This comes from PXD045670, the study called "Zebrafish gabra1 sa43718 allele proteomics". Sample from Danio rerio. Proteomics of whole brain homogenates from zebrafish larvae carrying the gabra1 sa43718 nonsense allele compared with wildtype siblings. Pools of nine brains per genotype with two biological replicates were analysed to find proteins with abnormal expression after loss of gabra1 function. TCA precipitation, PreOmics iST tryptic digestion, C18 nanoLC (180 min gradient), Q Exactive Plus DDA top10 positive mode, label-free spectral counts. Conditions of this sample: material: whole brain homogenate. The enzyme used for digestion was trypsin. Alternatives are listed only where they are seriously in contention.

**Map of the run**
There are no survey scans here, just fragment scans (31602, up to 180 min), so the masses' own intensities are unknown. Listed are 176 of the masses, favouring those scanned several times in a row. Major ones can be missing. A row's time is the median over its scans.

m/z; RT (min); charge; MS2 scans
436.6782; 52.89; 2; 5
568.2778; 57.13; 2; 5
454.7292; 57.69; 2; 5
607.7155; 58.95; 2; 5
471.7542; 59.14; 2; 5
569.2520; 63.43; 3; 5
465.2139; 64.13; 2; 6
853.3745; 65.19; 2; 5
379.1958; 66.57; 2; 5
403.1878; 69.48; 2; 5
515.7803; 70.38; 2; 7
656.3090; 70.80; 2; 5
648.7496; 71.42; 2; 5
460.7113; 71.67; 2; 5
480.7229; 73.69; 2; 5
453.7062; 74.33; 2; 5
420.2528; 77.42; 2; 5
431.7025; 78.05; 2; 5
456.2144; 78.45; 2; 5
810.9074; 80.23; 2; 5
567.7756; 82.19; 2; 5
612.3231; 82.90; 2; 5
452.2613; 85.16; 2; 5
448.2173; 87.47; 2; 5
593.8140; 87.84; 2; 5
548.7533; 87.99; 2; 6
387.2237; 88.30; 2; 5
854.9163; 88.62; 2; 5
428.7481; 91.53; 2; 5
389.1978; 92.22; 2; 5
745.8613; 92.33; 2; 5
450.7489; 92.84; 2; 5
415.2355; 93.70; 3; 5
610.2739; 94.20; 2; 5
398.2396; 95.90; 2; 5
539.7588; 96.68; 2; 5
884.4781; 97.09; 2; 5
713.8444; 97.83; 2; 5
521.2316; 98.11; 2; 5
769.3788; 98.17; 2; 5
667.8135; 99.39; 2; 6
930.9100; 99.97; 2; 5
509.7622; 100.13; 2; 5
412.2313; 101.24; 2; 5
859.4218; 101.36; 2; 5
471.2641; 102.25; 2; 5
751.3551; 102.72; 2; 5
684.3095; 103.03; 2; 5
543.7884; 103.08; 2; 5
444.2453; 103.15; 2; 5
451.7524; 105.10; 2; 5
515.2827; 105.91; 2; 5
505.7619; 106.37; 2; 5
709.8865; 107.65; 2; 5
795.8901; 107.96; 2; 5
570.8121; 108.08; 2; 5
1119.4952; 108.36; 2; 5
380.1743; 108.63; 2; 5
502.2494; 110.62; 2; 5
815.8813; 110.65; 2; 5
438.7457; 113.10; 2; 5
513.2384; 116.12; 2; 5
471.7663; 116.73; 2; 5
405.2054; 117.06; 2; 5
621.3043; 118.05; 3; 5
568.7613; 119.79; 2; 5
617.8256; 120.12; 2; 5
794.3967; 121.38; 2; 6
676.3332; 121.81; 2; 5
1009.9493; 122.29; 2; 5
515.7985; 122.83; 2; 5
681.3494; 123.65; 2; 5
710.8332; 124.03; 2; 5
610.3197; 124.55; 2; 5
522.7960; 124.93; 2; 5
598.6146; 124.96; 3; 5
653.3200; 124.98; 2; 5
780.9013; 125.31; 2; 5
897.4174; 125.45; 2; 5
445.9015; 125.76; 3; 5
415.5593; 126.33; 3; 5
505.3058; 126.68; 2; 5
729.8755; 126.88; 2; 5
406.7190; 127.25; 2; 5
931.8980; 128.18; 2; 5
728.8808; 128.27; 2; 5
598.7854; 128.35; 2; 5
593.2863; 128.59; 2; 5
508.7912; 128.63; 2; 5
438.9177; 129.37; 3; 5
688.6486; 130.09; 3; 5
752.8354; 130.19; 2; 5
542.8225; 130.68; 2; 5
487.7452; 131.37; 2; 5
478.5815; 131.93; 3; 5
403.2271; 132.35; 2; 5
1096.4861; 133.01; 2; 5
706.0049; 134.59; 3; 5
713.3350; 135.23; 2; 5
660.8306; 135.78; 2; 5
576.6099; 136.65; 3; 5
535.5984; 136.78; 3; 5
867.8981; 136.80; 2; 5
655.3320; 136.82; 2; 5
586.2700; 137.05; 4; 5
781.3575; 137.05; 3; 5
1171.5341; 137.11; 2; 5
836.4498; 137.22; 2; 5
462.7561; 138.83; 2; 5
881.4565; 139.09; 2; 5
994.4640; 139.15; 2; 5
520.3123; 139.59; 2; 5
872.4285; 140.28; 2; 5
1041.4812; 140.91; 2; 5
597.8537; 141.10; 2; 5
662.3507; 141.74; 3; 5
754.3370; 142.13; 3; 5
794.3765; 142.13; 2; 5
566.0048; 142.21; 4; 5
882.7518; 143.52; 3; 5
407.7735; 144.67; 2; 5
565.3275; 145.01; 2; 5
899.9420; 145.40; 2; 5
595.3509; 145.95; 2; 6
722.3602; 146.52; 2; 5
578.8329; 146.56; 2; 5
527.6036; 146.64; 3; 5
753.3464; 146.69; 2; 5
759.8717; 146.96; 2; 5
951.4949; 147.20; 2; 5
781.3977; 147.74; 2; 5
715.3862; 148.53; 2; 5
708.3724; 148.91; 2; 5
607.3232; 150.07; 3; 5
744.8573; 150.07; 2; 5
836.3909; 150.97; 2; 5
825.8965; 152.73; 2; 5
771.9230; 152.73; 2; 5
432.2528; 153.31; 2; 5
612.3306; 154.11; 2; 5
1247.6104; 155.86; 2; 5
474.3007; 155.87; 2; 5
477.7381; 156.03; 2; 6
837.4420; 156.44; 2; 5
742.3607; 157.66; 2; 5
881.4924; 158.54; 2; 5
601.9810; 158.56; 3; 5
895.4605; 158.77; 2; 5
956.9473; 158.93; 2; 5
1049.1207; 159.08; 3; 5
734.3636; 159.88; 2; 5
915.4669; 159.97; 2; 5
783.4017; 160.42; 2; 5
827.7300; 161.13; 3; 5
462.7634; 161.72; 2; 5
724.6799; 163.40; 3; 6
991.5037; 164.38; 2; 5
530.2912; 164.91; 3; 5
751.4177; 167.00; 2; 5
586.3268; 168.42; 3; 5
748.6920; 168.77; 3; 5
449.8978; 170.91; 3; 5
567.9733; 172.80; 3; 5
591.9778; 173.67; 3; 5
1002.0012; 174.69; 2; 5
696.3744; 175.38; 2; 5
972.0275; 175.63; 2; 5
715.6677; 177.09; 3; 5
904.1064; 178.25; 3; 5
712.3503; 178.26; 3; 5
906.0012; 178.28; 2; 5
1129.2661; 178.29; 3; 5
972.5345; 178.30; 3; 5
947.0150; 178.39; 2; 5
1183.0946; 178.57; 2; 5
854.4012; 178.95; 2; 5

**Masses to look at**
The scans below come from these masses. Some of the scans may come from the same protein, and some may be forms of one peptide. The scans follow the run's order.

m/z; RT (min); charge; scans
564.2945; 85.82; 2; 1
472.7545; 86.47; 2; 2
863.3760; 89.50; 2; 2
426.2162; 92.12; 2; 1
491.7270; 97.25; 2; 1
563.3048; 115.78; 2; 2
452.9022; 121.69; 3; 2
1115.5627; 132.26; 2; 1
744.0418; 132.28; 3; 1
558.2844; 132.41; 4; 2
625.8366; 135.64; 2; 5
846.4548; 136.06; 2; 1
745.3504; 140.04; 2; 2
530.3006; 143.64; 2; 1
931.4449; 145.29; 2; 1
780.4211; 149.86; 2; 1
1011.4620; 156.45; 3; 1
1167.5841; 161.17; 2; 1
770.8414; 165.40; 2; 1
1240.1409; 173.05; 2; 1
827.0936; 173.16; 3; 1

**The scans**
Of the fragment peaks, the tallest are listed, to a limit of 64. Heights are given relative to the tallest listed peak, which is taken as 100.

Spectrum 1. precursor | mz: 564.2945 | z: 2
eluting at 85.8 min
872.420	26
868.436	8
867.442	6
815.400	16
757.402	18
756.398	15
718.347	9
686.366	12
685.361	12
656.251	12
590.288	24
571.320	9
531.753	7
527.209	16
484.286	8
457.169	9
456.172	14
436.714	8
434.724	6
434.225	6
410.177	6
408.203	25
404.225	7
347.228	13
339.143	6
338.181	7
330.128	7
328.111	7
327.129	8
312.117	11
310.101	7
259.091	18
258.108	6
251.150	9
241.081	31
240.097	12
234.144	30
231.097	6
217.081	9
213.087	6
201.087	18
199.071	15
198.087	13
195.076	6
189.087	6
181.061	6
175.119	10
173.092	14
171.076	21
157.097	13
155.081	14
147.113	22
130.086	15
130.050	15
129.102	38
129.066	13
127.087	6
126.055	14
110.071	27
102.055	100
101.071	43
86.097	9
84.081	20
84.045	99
Call: GVVGPQGETGAR 0.99
Source protein: Collagen alpha-3(IX) chain precursor (col9a3, F1R1F1)
Fragment assignments:
  84.045 imm. E-H2O
  101.071 imm. Q
  102.055 imm. E
  129.102 a(2)
  157.097 b(2)
  175.119 y(1)
  404.225 y(4)
  408.203 y(8)²⁺
  436.714 y(9)²⁺
  590.288 y(6)
  718.347 y(7)
  815.400 y(8)
  872.420 y(9)
Further peaks fit a co-eluting peptide: QSEEAEEQANSHLSK, 3+, precursor 562.92. Ions: y(1) 147.113, y(2) 234.144, y(3) 347.228, y(4) 484.286, y(5) 571.320, y(6) 685.361, y(7) 756.398

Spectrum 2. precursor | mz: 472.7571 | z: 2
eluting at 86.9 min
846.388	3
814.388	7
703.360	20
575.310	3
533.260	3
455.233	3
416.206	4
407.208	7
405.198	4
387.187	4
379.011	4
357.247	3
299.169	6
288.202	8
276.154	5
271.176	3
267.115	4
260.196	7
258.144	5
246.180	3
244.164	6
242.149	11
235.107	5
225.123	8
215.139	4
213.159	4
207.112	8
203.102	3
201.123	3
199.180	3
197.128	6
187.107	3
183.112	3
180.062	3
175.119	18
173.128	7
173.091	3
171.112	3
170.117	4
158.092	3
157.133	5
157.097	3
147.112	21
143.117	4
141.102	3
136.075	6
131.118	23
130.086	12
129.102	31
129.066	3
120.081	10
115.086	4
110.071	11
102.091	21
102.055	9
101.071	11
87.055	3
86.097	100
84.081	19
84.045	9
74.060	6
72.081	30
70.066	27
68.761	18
Call: LQGLQEEK 0.99
Source protein: G protein pathway suppressor 2 isoform a (gps2, A0A8M9QDM7)
Fragment assignments:
  84.045 imm. E-H2O
  84.081 imm. K-NH3
  86.097 imm. L/I
  101.071 imm. Q
  102.055 imm. E
  129.102 y(1)-H2O
  130.086 y(1)-NH3
  147.112 y(1)
  225.123 b(2)-NH3
  242.149 b(2)
  258.144 y(2)-H2O
  271.176 a(3)
  276.154 y(2)
  299.169 b(3)
  387.187 y(3)-H2O
  405.198 y(3)
  407.208 y(7)-H2O²⁺
  416.206 y(7)²⁺
  533.260 y(4)
  703.360 y(6)
  814.388 y(7)-NH3

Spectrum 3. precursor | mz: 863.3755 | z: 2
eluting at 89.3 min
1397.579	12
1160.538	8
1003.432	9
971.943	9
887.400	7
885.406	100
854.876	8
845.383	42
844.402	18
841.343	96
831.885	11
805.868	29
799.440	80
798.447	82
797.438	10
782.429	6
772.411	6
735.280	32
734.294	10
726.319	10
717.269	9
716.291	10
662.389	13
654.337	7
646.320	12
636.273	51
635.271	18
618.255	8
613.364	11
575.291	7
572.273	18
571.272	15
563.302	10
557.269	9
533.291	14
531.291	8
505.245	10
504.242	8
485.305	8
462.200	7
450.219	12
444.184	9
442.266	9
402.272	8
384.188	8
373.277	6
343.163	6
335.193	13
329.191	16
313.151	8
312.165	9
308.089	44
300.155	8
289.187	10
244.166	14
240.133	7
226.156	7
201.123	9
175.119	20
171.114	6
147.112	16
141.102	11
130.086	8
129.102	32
Call: DGRDGAPGDPGESGEPGR 0.90
Source protein: Collagen alpha-3(IX) chain precursor (col9a3, F1R1F1)
Fragment assignments:
  175.119 y(1)
  312.165 y(3)-NH3
  329.191 y(3)
  444.184 b(4)
  726.319 b(8)
  805.868 y(17)²⁺
  841.343 b(9)
  885.406 y(9)

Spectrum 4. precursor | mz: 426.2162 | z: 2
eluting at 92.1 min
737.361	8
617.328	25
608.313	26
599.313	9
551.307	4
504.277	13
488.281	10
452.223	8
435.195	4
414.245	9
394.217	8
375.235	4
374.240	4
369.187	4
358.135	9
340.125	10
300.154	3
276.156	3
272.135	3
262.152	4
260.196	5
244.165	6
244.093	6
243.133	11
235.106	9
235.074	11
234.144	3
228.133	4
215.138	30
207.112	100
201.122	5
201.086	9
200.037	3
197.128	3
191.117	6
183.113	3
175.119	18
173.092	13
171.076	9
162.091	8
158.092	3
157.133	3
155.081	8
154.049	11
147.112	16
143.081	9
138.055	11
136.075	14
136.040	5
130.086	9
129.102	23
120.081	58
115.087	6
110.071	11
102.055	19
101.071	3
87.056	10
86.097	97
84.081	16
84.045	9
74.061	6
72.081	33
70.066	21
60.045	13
Call: SFENNLK 0.85
Source protein: ATP-dependent 6-phosphofructokinase (pfkpa, A0AB32TIC1)
Fragment assignments:
  60.045 a(1)
  84.045 imm. E-H2O
  84.081 imm. K-NH3
  86.097 imm. L/I
  87.056 imm. N
  102.055 imm. E
  120.081 imm. F
  129.102 y(1)-H2O
  130.086 y(1)-NH3
  147.112 y(1)
  207.112 a(2)
  228.133 internal-NL
  235.106 b(2)
  244.093 internal-EN
  260.196 y(2)
  340.125 internal-ENN-H2O
  358.135 internal-ENN
  374.240 y(3)
  488.281 y(4)
  599.313 y(5)-H2O
  617.328 y(5)
Further peaks fit a co-eluting peptide: LEGVYNR, 2+, precursor 425.72. Ions: y(1) 175.119, b(2) 243.133, b(3) 300.154, y(3) 452.223, y(5) 608.313, y(6) 737.361

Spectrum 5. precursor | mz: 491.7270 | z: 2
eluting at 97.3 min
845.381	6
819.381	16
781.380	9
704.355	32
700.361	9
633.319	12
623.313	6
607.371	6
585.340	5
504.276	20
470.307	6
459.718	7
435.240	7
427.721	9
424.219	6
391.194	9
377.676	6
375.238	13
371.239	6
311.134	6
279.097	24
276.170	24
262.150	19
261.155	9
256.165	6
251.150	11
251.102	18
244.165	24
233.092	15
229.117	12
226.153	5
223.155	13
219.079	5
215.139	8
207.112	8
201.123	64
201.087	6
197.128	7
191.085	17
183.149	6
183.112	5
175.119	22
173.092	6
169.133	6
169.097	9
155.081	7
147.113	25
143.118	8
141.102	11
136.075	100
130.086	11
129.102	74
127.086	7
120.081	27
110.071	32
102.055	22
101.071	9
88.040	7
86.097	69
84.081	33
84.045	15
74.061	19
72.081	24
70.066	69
Call: YDAELESR 0.99
Source protein: Transgelin-3 (tagln3a, A2BEV4)
Fragment assignments:
  84.045 imm. E-H2O
  86.097 imm. L/I
  88.040 imm. D
  102.055 imm. E
  136.075 imm. Y
  175.119 y(1)
  251.102 a(2)
  262.150 y(2)
  279.097 b(2)
  391.194 y(3)
  504.276 y(4)
  633.319 y(5)
  704.355 y(6)
  819.381 y(7)

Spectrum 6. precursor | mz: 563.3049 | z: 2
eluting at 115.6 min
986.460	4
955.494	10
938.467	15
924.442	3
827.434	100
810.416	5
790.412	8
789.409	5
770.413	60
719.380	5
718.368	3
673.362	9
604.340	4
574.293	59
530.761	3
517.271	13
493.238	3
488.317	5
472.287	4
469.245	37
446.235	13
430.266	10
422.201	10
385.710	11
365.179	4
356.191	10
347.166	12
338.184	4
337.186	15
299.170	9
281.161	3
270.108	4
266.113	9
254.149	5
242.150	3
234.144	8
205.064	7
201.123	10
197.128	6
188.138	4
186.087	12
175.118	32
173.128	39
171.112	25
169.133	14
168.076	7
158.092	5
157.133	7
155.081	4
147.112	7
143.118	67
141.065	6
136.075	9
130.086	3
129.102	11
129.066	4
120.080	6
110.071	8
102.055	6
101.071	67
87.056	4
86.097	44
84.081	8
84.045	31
Call: GLQGPVGAVGDR 0.99
Source protein: Collagen alpha-3(IX) chain precursor (col9a3, F1R1F1)
Fragment assignments:
  84.045 imm. Q-NH3
  86.097 imm. L/I
  101.071 imm. Q
  129.066 internal-GA
  143.118 a(2)
  155.081 internal-GP
  158.092 y(1)-NH3
  169.133 internal-PV-CO
  171.112 b(2)
  175.118 y(1)
  186.087 internal-QG
  197.128 internal-PV
  242.150 internal-LQ
  254.149 internal-GPV
  281.161 b(3)-H2O
  299.170 b(3)
  337.186 y(7)²⁺
  338.184 b(4)-H2O
  347.166 y(3)
  356.191 b(4)
  385.710 y(8)²⁺
  446.235 y(4)
  469.245 y(10)-H2O²⁺
  517.271 y(5)
  574.293 y(6)
  673.362 y(7)
  770.413 y(8)
  810.416 y(9)-NH3
  827.434 y(9)
  938.467 y(10)-NH3
  955.494 y(10)

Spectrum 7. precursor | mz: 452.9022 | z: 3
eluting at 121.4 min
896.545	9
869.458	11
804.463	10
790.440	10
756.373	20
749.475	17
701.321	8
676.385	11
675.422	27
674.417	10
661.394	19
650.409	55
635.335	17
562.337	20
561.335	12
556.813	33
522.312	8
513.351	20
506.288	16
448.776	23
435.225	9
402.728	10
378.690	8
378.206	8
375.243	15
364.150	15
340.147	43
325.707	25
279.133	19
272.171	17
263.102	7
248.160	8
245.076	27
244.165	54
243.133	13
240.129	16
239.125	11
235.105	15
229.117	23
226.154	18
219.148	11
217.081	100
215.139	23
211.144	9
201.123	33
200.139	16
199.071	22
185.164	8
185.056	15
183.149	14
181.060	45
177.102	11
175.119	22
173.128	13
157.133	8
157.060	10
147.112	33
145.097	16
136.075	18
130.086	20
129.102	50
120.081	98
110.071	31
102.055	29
Call: DETDFVHRIPK 0.99
Source protein: ATP-dependent 6-phosphofructokinase (pfkpa, A0AB32TIC1)
Fragment assignments:
  102.055 imm. E
  110.071 imm. H
  120.081 imm. F
  129.102 y(1)-H2O
  130.086 y(1)-NH3
  147.112 y(1)
  183.149 internal-IP-CO
  211.144 internal-IP
  217.081 a(2)
  226.154 y(2)-H2O
  235.105 internal-DF-CO
  244.165 y(2)
  245.076 b(2)
  263.102 internal-DF
  325.707 y(5)²⁺
  364.150 internal-TDF
  375.243 y(6)²⁺
  448.776 y(7)²⁺
  506.288 y(8)²⁺
  513.351 y(4)
  556.813 y(9)²⁺
  650.409 y(5)
  749.475 y(6)
  896.545 y(7)

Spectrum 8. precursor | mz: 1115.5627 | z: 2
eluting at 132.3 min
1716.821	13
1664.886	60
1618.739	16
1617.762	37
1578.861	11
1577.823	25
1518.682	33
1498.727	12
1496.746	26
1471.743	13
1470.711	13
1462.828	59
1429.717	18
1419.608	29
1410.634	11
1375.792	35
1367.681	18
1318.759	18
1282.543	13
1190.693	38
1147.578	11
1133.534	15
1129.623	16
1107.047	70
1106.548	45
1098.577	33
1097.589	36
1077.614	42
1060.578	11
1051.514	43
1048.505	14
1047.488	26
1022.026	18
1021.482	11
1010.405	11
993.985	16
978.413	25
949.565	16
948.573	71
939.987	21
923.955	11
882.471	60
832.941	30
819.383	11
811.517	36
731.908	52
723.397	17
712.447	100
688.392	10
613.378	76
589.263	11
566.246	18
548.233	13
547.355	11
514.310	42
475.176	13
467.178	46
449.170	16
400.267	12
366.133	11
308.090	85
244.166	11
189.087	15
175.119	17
Call: TSYDVSDSGQLEHVVVNRPK 0.99
Source protein: ATP-dependent 6-phosphofructokinase (pfkpa, A0AB32TIC1)
Fragment assignments:
  189.087 b(2)
  244.166 y(2)
  400.267 y(3)
  449.170 b(4)-H2O
  467.178 b(4)
  514.310 y(4)
  548.233 b(5)-H2O
  566.246 b(5)
  613.378 y(5)
  688.392 y(12)²⁺
  712.447 y(6)
  723.397 y(13)-NH3²⁺
  731.908 y(13)²⁺
  811.517 y(7)
  832.941 y(15)²⁺
  882.471 y(16)²⁺
  939.987 y(17)²⁺
  948.573 y(8)
  993.985 b(18)²⁺
  1060.578 y(9)-NH3
  1077.614 y(9)
  1106.548 precursor-H2O²⁺
  1107.047 precursor-NH3²⁺
  1190.693 y(10)
  1282.543 b(12)
  1318.759 y(11)
  1375.792 y(12)
  1419.608 b(13)
  1462.828 y(13)
  1518.682 b(14)
  1577.823 y(14)
  1617.762 b(15)
  1664.886 y(15)
  1716.821 b(16)

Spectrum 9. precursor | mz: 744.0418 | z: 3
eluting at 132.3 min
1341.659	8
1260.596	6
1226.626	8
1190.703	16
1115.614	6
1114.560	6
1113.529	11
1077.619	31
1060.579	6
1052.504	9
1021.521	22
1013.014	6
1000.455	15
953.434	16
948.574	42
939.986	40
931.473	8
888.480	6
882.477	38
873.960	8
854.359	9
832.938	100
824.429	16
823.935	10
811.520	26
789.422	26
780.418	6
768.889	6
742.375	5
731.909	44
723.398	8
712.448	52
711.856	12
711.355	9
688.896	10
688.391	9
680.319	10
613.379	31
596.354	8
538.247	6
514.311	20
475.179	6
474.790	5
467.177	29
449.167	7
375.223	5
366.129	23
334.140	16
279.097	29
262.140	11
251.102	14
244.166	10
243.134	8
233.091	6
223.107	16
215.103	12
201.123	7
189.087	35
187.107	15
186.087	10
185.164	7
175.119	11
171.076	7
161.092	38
The same neutral mass as scan 8, at another charge and at about the same time. Shared peaks include scan 8's y(8), y(9), y(10), y(12)²⁺, y(13)²⁺, y(15)²⁺, y(16)²⁺ and y(17)²⁺.
Call: TSYDVSDSGQLEHVVVNRPK 0.99
Source protein: ATP-dependent 6-phosphofructokinase (pfkpa, A0AB32TIC1)
Fragment assignments:
  161.092 a(2)
  171.076 b(2)-H2O
  186.087 internal-GQ
  187.107 internal-VS
  189.087 b(2)
  215.103 internal-DV
  223.107 internal-SY-CO
  233.091 internal-SY-H2O
  243.134 internal-LE
  244.166 y(2)
  251.102 internal-SY
  279.097 internal-YD
  334.140 b(3)-H2O
  366.129 internal-SYD
  449.167 b(4)-H2O
  467.177 b(4)
  474.790 y(8)²⁺
  514.311 y(4)
  596.354 y(5)-NH3
  613.379 y(5)
  688.391 y(12)²⁺
  688.896 y(12)²⁺ M+1
  712.448 y(6)
  723.398 y(13)-NH3²⁺
  731.909 y(13)²⁺
  780.418 y(14)-H2O²⁺
  789.422 y(14)²⁺
  811.520 y(7)
  823.935 y(15)-H2O²⁺
  824.429 y(15)-NH3²⁺
  832.938 y(15)²⁺
  873.960 y(16)-NH3²⁺
  882.477 y(16)²⁺
  931.473 y(17)-NH3²⁺
  939.986 y(17)²⁺
  948.574 y(8)
  1013.014 y(18)-NH3²⁺
  1021.521 y(18)²⁺
  1077.619 y(9)
  1190.703 y(10)

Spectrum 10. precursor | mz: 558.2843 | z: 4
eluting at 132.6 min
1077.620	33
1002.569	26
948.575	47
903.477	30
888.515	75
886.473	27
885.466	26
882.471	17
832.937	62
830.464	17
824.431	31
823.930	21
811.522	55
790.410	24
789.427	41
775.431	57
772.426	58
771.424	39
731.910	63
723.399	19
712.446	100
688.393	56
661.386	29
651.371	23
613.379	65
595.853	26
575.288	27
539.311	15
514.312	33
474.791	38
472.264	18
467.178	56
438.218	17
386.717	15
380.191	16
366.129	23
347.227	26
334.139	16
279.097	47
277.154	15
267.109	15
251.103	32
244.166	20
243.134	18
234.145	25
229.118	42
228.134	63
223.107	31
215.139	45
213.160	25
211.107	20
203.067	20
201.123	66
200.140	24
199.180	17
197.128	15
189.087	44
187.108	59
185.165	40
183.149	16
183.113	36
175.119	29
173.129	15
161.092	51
The same neutral mass as scan 8, at another charge and at about the same time. Recurring here: scan 8's y(6), y(7), y(8), y(9), y(12)²⁺, y(13)²⁺, y(15)²⁺ and y(16)²⁺.
Call: TSYDVSDSGQLEHVVVNRPK 0.99
Source protein: ATP-dependent 6-phosphofructokinase (pfkpa, A0AB32TIC1)
Fragment assignments:
  161.092 a(2)
  187.108 internal-VS
  189.087 b(2)
  203.067 internal-SD
  215.139 internal-LE-CO
  223.107 internal-SY-CO
  243.134 internal-LE
  244.166 y(2)
  251.103 internal-SY
  267.109 internal-EH
  279.097 internal-YD
  334.139 b(3)-H2O
  366.129 internal-SYD
  380.191 internal-LEH
  467.178 b(4)
  474.791 y(8)²⁺
  514.312 y(4)
  539.311 y(9)²⁺
  595.853 y(10)²⁺
  613.379 y(5)
  651.371 y(11)-NH3²⁺
  688.393 y(12)²⁺
  712.446 y(6)
  723.399 y(13)-NH3²⁺
  731.910 y(13)²⁺
  789.427 y(14)²⁺
  811.522 y(7)
  823.930 y(15)-H2O²⁺
  824.431 y(15)-NH3²⁺
  832.937 y(15)²⁺
  882.471 y(16)²⁺
  948.575 y(8)
  1077.620 y(9)

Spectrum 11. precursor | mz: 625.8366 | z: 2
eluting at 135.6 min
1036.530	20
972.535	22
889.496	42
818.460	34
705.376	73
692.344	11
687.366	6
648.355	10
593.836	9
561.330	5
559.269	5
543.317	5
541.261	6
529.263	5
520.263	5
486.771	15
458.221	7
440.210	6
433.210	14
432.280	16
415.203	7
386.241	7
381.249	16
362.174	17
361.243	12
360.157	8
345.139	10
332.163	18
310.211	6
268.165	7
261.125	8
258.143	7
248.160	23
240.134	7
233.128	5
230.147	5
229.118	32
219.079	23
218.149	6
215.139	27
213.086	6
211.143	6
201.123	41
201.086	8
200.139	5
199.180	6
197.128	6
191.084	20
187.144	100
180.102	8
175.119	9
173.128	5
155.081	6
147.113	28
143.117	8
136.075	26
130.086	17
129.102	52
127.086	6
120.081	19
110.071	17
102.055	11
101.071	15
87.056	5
Call: TLM[+15.9949]ALGSEALTK 0.99
Source protein: Transgelin-3 (tagln3a, A2BEV4)
Fragment assignments:
  102.055 imm. E
  129.102 y(1)-H2O
  130.086 y(1)-NH3
  147.113 y(1)
  187.144 a(2)
  191.084 internal-M[+15.9949]A-CO
  197.128 b(2)-H2O
  201.086 internal-EA
  215.139 b(2)
  219.079 internal-M[+15.9949]A
  230.147 y(2)-H2O
  240.134 internal-LGS-H2O
  248.160 y(2)
  258.143 internal-LGS
  261.125 internal-LM[+15.9949]
  332.163 internal-LM[+15.9949]A
  345.139 internal-GSEA
  361.243 y(3)
  362.174 b(3)
  415.203 b(4)-H2O
  432.280 y(4)
  433.210 b(4)
  543.317 y(5)-H2O
  593.836 precursor-CH4SO²⁺
  648.355 y(6)
  687.366 y(7)-H2O
  705.376 y(7)
  818.460 y(8)
  889.496 y(9)
  972.535 y(10)-CH4SO
  1036.530 y(10)

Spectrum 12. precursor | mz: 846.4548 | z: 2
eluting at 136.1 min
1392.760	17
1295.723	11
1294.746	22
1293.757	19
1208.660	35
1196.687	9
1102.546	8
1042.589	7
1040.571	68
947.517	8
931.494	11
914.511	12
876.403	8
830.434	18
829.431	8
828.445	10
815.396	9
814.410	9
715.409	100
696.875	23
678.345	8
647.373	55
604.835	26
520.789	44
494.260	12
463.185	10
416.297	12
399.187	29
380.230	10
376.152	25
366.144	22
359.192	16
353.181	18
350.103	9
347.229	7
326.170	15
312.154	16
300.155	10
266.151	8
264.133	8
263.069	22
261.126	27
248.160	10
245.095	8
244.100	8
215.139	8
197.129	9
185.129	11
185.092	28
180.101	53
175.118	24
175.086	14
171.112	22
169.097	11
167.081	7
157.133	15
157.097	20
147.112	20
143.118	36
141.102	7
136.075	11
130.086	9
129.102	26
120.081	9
Call: GIEPSPAPLDPSDIKR 0.99
Source protein: Ubiquitin recognition factor in ER-associated degradation protein 1 (ufd1l, Q6DRD5)
Fragment assignments:
  143.118 a(2)
  171.112 b(2)
  175.118 y(1)
  266.151 internal-PAP
  300.155 b(3)
  326.170 internal-PLD
  353.181 internal-PSPA
  416.297 y(3)
  494.260 internal-PAPLD
  520.789 y(9)²⁺
  604.835 y(11)²⁺
  696.875 y(13)²⁺
  715.409 y(6)
  830.434 y(7)
  1040.571 y(9)
  1208.660 y(11)

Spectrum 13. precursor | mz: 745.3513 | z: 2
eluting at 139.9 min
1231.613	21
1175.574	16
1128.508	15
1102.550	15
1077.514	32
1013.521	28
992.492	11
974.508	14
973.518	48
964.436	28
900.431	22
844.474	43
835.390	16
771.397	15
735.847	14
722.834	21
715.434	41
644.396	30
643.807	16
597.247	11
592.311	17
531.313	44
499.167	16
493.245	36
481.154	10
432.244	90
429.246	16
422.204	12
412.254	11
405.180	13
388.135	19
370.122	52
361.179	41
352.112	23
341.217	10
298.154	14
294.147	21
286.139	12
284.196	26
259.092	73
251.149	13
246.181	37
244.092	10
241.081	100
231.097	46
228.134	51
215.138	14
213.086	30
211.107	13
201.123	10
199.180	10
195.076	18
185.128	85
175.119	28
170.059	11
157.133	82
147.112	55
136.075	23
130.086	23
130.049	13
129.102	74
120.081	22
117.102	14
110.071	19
Call: EEEEEEALVGEVK 0.99
Source protein: Translocon-associated protein subunit alpha (ssr1, Q8AWW3)
Fragment assignments:
  129.102 y(1)-H2O
  130.086 y(1)-NH3
  147.112 y(1)
  231.097 a(2)
  241.081 b(2)-H2O
  246.181 y(2)
  259.092 b(2)
  286.139 internal-VGE
  341.217 internal-ALVG
  370.122 b(3)-H2O
  388.135 b(3)
  432.244 y(4)
  499.167 b(4)-H2O
  531.313 y(5)
  644.396 y(6)
  715.434 y(7)
  844.474 y(8)
  973.518 y(9)
  1102.550 y(10)
  1231.613 y(11)
Further peaks fit a co-eluting peptide: AIVQLENEVAQM[+15.9949]K, 2+, precursor 744.89. Ions: b(2) 185.128, b(3) 284.196, y(2) 294.147, b(4) 412.254, y(3) 422.204, y(4) 493.245, y(5) 592.311, y(7) 835.390, y(8) 964.436

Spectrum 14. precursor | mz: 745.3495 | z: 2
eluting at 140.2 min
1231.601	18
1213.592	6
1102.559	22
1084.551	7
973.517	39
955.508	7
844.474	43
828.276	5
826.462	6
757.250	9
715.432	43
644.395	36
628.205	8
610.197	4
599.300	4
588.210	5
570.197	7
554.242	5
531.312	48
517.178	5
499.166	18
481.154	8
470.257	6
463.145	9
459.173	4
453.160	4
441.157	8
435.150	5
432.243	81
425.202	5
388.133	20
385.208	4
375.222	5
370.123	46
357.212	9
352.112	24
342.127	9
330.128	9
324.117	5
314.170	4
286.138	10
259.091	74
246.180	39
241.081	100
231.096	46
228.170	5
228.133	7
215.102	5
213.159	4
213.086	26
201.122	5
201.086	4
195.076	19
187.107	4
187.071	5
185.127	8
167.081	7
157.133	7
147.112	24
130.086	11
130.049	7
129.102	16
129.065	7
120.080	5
Same precursor as scan 13 and at about the same time. Shared peaks include scan 13's y(4), y(5), y(6), y(7), y(8), y(9), y(10) and y(11).
Call: EEEEEEALVGEVK 0.99
Source protein: Translocon-associated protein subunit alpha (ssr1, Q8AWW3)
Fragment assignments:
  129.102 y(1)-H2O
  130.086 y(1)-NH3
  147.112 y(1)
  157.133 internal-AL-CO
  185.127 internal-AL
  187.071 internal-GE
  201.086 internal-EA
  213.159 internal-LV
  228.170 y(2)-H2O
  231.096 a(2)
  241.081 b(2)-H2O
  246.180 y(2)
  259.091 b(2)
  286.138 internal-VGE
  314.170 internal-EAL
  330.128 internal-EEA
  357.212 y(3)-H2O
  370.123 b(3)-H2O
  375.222 y(3)
  385.208 internal-VGEV
  388.133 b(3)
  432.243 y(4)
  459.173 internal-EEEA
  499.166 b(4)-H2O
  517.178 b(4)
  531.312 y(5)
  628.205 b(5)-H2O
  644.395 y(6)
  715.432 y(7)
  757.250 b(6)-H2O
  826.462 y(8)-H2O
  844.474 y(8)
  955.508 y(9)-H2O
  973.517 y(9)
  1084.551 y(10)-H2O
  1102.559 y(10)
  1213.592 y(11)-H2O
  1231.601 y(11)

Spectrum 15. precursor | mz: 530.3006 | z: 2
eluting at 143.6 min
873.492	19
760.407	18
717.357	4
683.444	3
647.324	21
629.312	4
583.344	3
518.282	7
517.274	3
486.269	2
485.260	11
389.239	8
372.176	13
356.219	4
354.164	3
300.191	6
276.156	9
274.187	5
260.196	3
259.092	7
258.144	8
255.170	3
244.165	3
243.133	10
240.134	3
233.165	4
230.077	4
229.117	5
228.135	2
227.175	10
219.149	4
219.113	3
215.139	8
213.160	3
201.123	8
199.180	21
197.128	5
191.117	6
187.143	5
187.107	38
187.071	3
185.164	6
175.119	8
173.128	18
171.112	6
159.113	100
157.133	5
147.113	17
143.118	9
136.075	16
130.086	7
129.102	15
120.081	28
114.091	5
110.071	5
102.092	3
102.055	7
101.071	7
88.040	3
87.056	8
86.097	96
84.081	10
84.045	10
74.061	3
Call: SVLIEEIEK 0.99
Source protein: Guanylate kinase (guk1b, A0AB32U008)
Fragment assignments:
  84.045 imm. E-H2O
  84.081 imm. K-NH3
  86.097 imm. L/I
  102.055 imm. E
  129.102 y(1)-H2O
  130.086 y(1)-NH3
  147.113 y(1)
  159.113 a(2)
  185.164 internal-VL-CO
  187.107 b(2)
  199.180 internal-LI-CO
  213.160 internal-VL
  215.139 internal-IE-CO
  227.175 internal-LI
  243.133 internal-IE
  258.144 y(2)-H2O
  259.092 internal-EE
  276.156 y(2)
  300.191 b(3)
  354.164 internal-IEE-H2O
  356.219 internal-LIE
  372.176 internal-IEE
  389.239 y(3)
  485.260 internal-LIEE
  518.282 y(4)
  629.312 y(5)-H2O
  647.324 y(5)
  760.407 y(6)
  873.492 y(7)

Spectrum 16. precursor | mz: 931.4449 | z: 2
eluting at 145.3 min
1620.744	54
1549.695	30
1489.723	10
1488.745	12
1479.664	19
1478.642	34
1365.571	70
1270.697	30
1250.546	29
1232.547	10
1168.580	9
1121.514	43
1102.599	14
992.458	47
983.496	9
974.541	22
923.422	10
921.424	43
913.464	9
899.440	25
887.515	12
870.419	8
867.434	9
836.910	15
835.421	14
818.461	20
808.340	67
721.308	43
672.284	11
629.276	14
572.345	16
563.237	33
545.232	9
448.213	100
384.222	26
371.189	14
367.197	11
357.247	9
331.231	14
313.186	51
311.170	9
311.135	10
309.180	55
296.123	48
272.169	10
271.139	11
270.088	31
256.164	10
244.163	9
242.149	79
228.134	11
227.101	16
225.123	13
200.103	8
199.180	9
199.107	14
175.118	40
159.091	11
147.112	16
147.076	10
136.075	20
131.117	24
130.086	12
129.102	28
Call: LQAALDEEALSGTNGSER as its M+1 isotope 0.25; else AGLAM[+15.9949]PEKQQEISQC[+57.0215]R 0.15
Source protein: Heterogeneous nuclear ribonucleoprotein U isoform X1 (hnrnpua, E7F3J2), if the peptide is right
Fragment assignments, taking the likeliest candidate:
  175.118 y(1)
  225.123 b(2)-NH3
  242.149 b(2)
  256.164 internal-AAL
  271.139 internal-QAA
  313.186 b(3)
  367.197 b(4)-NH3
  371.189 internal-AALD
  384.222 b(4)
  448.213 y(4)
  545.232 y(5)-NH3
  870.419 b(8)

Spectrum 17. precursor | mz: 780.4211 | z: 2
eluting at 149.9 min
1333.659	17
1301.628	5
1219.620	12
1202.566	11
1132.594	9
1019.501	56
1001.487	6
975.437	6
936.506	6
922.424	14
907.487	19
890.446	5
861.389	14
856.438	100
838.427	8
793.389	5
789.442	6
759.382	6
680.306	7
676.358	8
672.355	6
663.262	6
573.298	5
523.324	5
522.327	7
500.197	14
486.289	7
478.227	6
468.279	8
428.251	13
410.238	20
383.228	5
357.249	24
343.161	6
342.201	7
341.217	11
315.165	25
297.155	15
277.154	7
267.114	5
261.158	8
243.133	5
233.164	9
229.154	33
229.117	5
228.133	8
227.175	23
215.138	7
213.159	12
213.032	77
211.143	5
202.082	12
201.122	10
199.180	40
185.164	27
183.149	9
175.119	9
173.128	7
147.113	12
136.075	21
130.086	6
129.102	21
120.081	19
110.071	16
Call: LINSLYPSGEEPIK 0.99
Source protein: Transgelin-3 (tagln3a, A2BEV4)
Fragment assignments:
  129.102 y(1)-H2O
  130.086 y(1)-NH3
  136.075 imm. Y
  147.113 y(1)
  173.128 internal-SL-CO
  183.149 internal-PI-CO
  199.180 a(2)
  201.122 internal-SL
  202.082 internal-NS
  211.143 internal-PI
  227.175 b(2)
  228.133 internal-IN
  277.154 internal-LY
  297.155 internal-INS-H2O
  315.165 internal-INS
  341.217 b(3)
  357.249 y(3)
  410.238 b(4)-H2O
  428.251 b(4)
  468.279 y(4)-H2O
  478.227 internal-NSLY
  486.289 y(4)
  500.197 internal-PSGEE
  523.324 b(5)-H2O
  672.355 y(6)
  759.382 y(7)
  838.427 y(8)-H2O
  856.438 y(8)
  1001.487 y(9)-H2O
  1019.501 y(9)
  1132.594 y(10)
  1219.620 y(11)
  1333.659 y(12)
Further peaks fit a co-eluting peptide: IFVGGLNPETTEER, 2+, precursor 781.40. Ions: y(1) 175.119, b(2) 261.158, y(7) 861.389, y(8) 975.437, y(11) 1202.566, y(12) 1301.628

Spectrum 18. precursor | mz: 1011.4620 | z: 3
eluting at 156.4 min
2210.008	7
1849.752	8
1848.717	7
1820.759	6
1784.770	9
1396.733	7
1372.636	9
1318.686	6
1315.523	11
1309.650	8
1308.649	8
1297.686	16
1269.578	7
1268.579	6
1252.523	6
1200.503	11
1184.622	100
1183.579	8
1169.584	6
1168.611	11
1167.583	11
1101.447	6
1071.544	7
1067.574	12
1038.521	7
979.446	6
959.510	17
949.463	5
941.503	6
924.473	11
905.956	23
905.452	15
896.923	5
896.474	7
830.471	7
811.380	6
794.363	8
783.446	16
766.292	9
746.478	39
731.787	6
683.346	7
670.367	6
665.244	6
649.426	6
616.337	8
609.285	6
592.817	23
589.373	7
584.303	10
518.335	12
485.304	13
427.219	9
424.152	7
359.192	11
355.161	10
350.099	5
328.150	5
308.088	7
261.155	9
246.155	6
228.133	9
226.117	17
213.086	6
Call: VEM[+15.9949]GTSNHNDVDM[+15.9949]SWIPQETLNQINK 0.90
Source protein: Translocon-associated protein subunit alpha (ssr1, Q8AWW3)
Fragment assignments:
  261.155 y(2)
  350.099 internal-DM[+15.9949]S
  355.161 internal-PQE
  584.303 y(10)-NH3²⁺
  592.817 y(10)²⁺
  616.337 y(5)
  731.787 b(13)²⁺
  766.292 b(14)-H2O²⁺
  830.471 y(7)
  941.503 y(8)-H2O
  959.510 y(8)
  1101.447 b(10)
  1167.583 y(10)-NH3
  1184.622 y(10)
  1200.503 b(11)
  1297.686 y(11)
  1315.523 b(12)
  1820.759 a(16)
  1848.717 b(16)

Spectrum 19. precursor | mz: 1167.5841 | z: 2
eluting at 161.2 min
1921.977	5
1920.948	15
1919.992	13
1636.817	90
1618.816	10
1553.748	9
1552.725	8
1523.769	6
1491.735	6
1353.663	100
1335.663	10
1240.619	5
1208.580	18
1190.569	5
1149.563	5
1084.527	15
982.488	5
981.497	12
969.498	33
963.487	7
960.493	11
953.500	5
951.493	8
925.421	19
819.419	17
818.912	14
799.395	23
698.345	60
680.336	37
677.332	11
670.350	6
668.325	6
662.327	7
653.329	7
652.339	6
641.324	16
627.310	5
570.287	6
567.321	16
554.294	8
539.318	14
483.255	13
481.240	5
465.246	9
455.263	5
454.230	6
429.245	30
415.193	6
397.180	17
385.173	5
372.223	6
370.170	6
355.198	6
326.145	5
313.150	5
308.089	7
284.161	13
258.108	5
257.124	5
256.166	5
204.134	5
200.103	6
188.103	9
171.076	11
Call: AGAAGSP[+15.9949]GLP[+15.9949]GLP[+15.9949]GVDGLTGPDGPAGK 0.70
Source protein: Collagen alpha-3(IX) chain precursor (col9a3, F1R1F1), if the peptide is right
Fragment assignments:
  171.076 internal-P[+15.9949]G
  200.103 b(3)
  204.134 y(2)
  257.124 internal-GAAG
  258.108 internal-GSP[+15.9949]
  284.161 internal-P[+15.9949]GL
  355.198 y(4)-NH3
  372.223 y(4)
  385.173 internal-P[+15.9949]GVD
  397.180 b(6)-H2O
  415.193 b(6)
  429.245 y(5)
  454.230 internal-P[+15.9949]GLP[+15.9949]G
  641.324 y(7)
  668.325 y(15)-H2O²⁺
  670.350 a(9)
  677.332 y(15)²⁺
  680.336 b(9)-H2O
  698.345 b(9)
  799.395 y(9)
  818.912 y(18)²⁺
  819.419 y(18)²⁺ M+1
  951.493 y(11)-H2O
  953.500 a(12)
  960.493 y(21)²⁺
  963.487 b(12)-H2O
  969.498 y(11)
  981.497 b(12)
  1084.527 y(12)
  1240.619 y(14)
  1335.663 y(15)-H2O
  1353.663 y(15)
  1523.769 y(17)
  1618.816 b(19)-H2O
  1636.817 b(19)

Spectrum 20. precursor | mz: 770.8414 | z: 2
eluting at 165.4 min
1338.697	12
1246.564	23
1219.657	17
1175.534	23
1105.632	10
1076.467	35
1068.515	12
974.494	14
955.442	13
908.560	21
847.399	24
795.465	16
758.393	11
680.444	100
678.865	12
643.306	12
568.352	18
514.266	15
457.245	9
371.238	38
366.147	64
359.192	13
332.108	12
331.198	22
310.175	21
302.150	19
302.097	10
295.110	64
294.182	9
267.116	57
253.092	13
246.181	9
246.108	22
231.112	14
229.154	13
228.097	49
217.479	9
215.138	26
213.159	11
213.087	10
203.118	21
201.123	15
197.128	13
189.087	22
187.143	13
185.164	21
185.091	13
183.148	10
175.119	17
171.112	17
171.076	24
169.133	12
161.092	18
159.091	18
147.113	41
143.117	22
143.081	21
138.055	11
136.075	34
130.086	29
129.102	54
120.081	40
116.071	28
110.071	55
Call: M[+15.9949]FAVNDGFEGFYK 0.99
Source protein: ATP-dependent 6-phosphofructokinase (pfkpa, A0AB32TIC1)
Fragment assignments:
  120.081 imm. F
  129.102 y(1)-H2O
  130.086 y(1)-NH3
  136.075 imm. Y
  147.113 y(1)
  231.112 b(2)-CH4SO
  267.116 a(2)
  295.110 b(2)
  302.150 b(3)-CH4SO
  310.175 y(2)
  366.147 b(3)
  457.245 y(3)
  514.266 y(4)
  643.306 y(5)
  847.399 y(7)
  1076.467 y(9)
  1175.534 y(10)
  1246.564 y(11)

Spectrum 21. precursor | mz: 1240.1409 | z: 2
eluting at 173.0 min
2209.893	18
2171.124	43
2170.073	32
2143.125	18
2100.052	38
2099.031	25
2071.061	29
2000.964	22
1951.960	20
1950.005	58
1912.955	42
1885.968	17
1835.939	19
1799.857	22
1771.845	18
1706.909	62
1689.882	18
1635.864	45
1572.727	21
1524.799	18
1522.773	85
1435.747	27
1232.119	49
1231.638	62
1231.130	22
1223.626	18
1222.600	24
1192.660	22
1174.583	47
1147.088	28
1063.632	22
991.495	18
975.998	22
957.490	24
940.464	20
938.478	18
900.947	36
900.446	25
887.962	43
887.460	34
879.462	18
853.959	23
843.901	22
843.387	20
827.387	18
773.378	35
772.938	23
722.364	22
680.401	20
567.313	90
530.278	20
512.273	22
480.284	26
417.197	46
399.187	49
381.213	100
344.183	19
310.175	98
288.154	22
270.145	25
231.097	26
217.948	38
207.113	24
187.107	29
Call: SVTELNEALSNEERNLLSVAYK 0.99
Source protein: 14-3-3 protein gamma-1 (ywhag1, Q6PC29)
Fragment assignments:
  187.107 b(2)
  231.097 internal-TE
  270.145 b(3)-H2O
  288.154 b(3)
  310.175 y(2)
  344.183 internal-TEL
  381.213 y(3)
  399.187 b(4)-H2O
  417.197 b(4)
  480.284 y(4)
  512.273 b(5)-H2O
  530.278 b(5)
  567.313 y(5)
  680.401 y(6)
  773.378 b(7)
  827.387 b(8)-NH3
  843.901 b(15)²⁺
  853.959 y(15)²⁺
  900.446 b(16)²⁺
  900.947 b(16)²⁺ M+1
  940.464 b(9)-NH3
  957.490 b(9)
  991.495 b(18)-H2O²⁺
  1063.632 y(9)
  1147.088 y(20)²⁺
  1192.660 y(10)
  1231.130 precursor-H2O²⁺
  1231.638 precursor-NH3²⁺
  1435.747 y(12)
  1522.773 y(13)
  1572.727 b(14)
  1635.864 y(14)
  1689.882 y(15)-NH3
  1706.909 y(15)
  1799.857 b(16)
  1835.939 y(16)
  1912.955 b(17)
  1950.005 y(17)
  2071.061 a(19)
  2099.031 b(19)
  2170.073 b(20)

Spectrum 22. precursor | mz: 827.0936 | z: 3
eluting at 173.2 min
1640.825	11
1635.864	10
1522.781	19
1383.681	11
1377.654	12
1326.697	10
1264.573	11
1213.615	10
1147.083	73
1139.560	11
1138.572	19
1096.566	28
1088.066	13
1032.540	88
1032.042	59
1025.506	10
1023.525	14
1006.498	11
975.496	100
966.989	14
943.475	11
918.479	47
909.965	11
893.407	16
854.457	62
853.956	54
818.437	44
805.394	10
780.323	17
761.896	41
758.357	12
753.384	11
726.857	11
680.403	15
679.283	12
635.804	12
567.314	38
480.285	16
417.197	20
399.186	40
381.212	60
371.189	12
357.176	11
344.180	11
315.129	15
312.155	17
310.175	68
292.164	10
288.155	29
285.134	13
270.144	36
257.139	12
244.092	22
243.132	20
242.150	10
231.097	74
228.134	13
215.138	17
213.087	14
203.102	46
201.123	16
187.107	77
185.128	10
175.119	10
Same neutral mass as scan 21, at another charge and at about the same time. Shared peaks include scan 21's y(3), y(4), y(5), y(6), y(13), y(14), y(15)²⁺ and y(20)²⁺.
Call: SVTELNEALSNEERNLLSVAYK 0.99
Source protein: 14-3-3 protein gamma-1 (ywhag1, Q6PC29)
Fragment assignments:
  185.128 internal-AL
  187.107 b(2)
  201.123 internal-VT
  203.102 internal-TE-CO
  213.087 internal-TE-H2O
  215.138 internal-EL-CO
  228.134 internal-LN
  231.097 internal-TE
  243.132 internal-EL
  244.092 internal-NE
  270.144 b(3)-H2O
  288.155 b(3)
  292.164 y(2)-H2O
  310.175 y(2)
  315.129 internal-NEA
  344.180 internal-TEL
  357.176 internal-ELN
  381.212 y(3)
  399.186 b(4)-H2O
  417.197 b(4)
  480.285 y(4)
  567.314 y(5)
  680.403 y(6)
  753.384 y(13)-NH3²⁺
  761.896 y(13)²⁺
  818.437 y(14)²⁺
  853.956 y(15)²⁺
  854.457 y(15)²⁺ M+1
  909.965 y(16)-NH3²⁺
  918.479 y(16)²⁺
  966.989 y(17)-NH3²⁺
  975.496 y(17)²⁺
  1023.525 y(18)-NH3²⁺
  1032.042 y(18)²⁺
  1032.540 y(18)²⁺ M+1
  1096.566 y(19)²⁺
  1138.572 y(20)-NH3²⁺
  1147.083 y(20)²⁺
  1522.781 y(13)
  1635.864 y(14)

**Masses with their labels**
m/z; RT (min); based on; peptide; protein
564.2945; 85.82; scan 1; GVVGPQGETGAR; col9a3
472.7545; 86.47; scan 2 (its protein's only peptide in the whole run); LQGLQEEK; gps2 (rests on one peptide)
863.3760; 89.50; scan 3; DGRDGAPGDPGESGEPGR; col9a3
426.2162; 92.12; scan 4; SFENNLK; pfkpa
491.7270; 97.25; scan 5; YDAELESR; tagln3a
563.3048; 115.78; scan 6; GLQGPVGAVGDR; col9a3
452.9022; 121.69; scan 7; DETDFVHRIPK; pfkpa
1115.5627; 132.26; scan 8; TSYDVSDSGQLEHVVVNRPK; pfkpa
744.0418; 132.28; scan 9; TSYDVSDSGQLEHVVVNRPK; pfkpa
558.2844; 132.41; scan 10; TSYDVSDSGQLEHVVVNRPK; pfkpa
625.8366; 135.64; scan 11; TLM[+15.9949]ALGSEALTK; tagln3a
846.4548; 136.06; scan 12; GIEPSPAPLDPSDIKR; ufd1l
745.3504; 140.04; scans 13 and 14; EEEEEEALVGEVK; ssr1
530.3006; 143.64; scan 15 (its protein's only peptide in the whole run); SVLIEEIEK; guk1b (rests on one peptide)
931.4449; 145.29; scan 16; LQAALDEEALSGTNGSER as its M+1 isotope (only a guess); hnrnpua, if the peptide is right
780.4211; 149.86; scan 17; LINSLYPSGEEPIK; tagln3a
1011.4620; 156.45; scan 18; VEM[+15.9949]GTSNHNDVDM[+15.9949]SWIPQETLNQINK; ssr1
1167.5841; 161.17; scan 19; AGAAGSP[+15.9949]GLP[+15.9949]GLP[+15.9949]GVDGLTGPDGPAGK (uncertain); col9a3, if the peptide is right
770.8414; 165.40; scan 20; M[+15.9949]FAVNDGFEGFYK; pfkpa
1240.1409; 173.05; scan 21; SVTELNEALSNEERNLLSVAYK; ywhag1
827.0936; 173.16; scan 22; SVTELNEALSNEERNLLSVAYK; ywhag1

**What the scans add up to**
- Scans 1, 3 and 6: 3 peptides of Collagen alpha-3(IX) chain precursor (col9a3, F1R1F1). These scans cover residues 232-243, 475-486 and 629-646 of its 679 residues. Scan 19 may belong here too.
- Scans 4, 7, 8, 9, 10 and 20: 4 peptides of ATP-dependent 6-phosphofructokinase (pfkpa, A0AB32TIC1). These scans cover residues 379-385, 436-448, 782-792 and 811-830 of its 838 residues.
- Scans 5, 11 and 17: 3 peptides of Transgelin-3 (tagln3a, A2BEV4). These scans cover residues 22-29, 65-78 and 128-139 of its 213 residues.
- Scans 13, 14 and 18: 2 peptides of Translocon-associated protein subunit alpha (ssr1, Q8AWW3). These scans cover residues 70-82 and 245-270 of its 290 residues.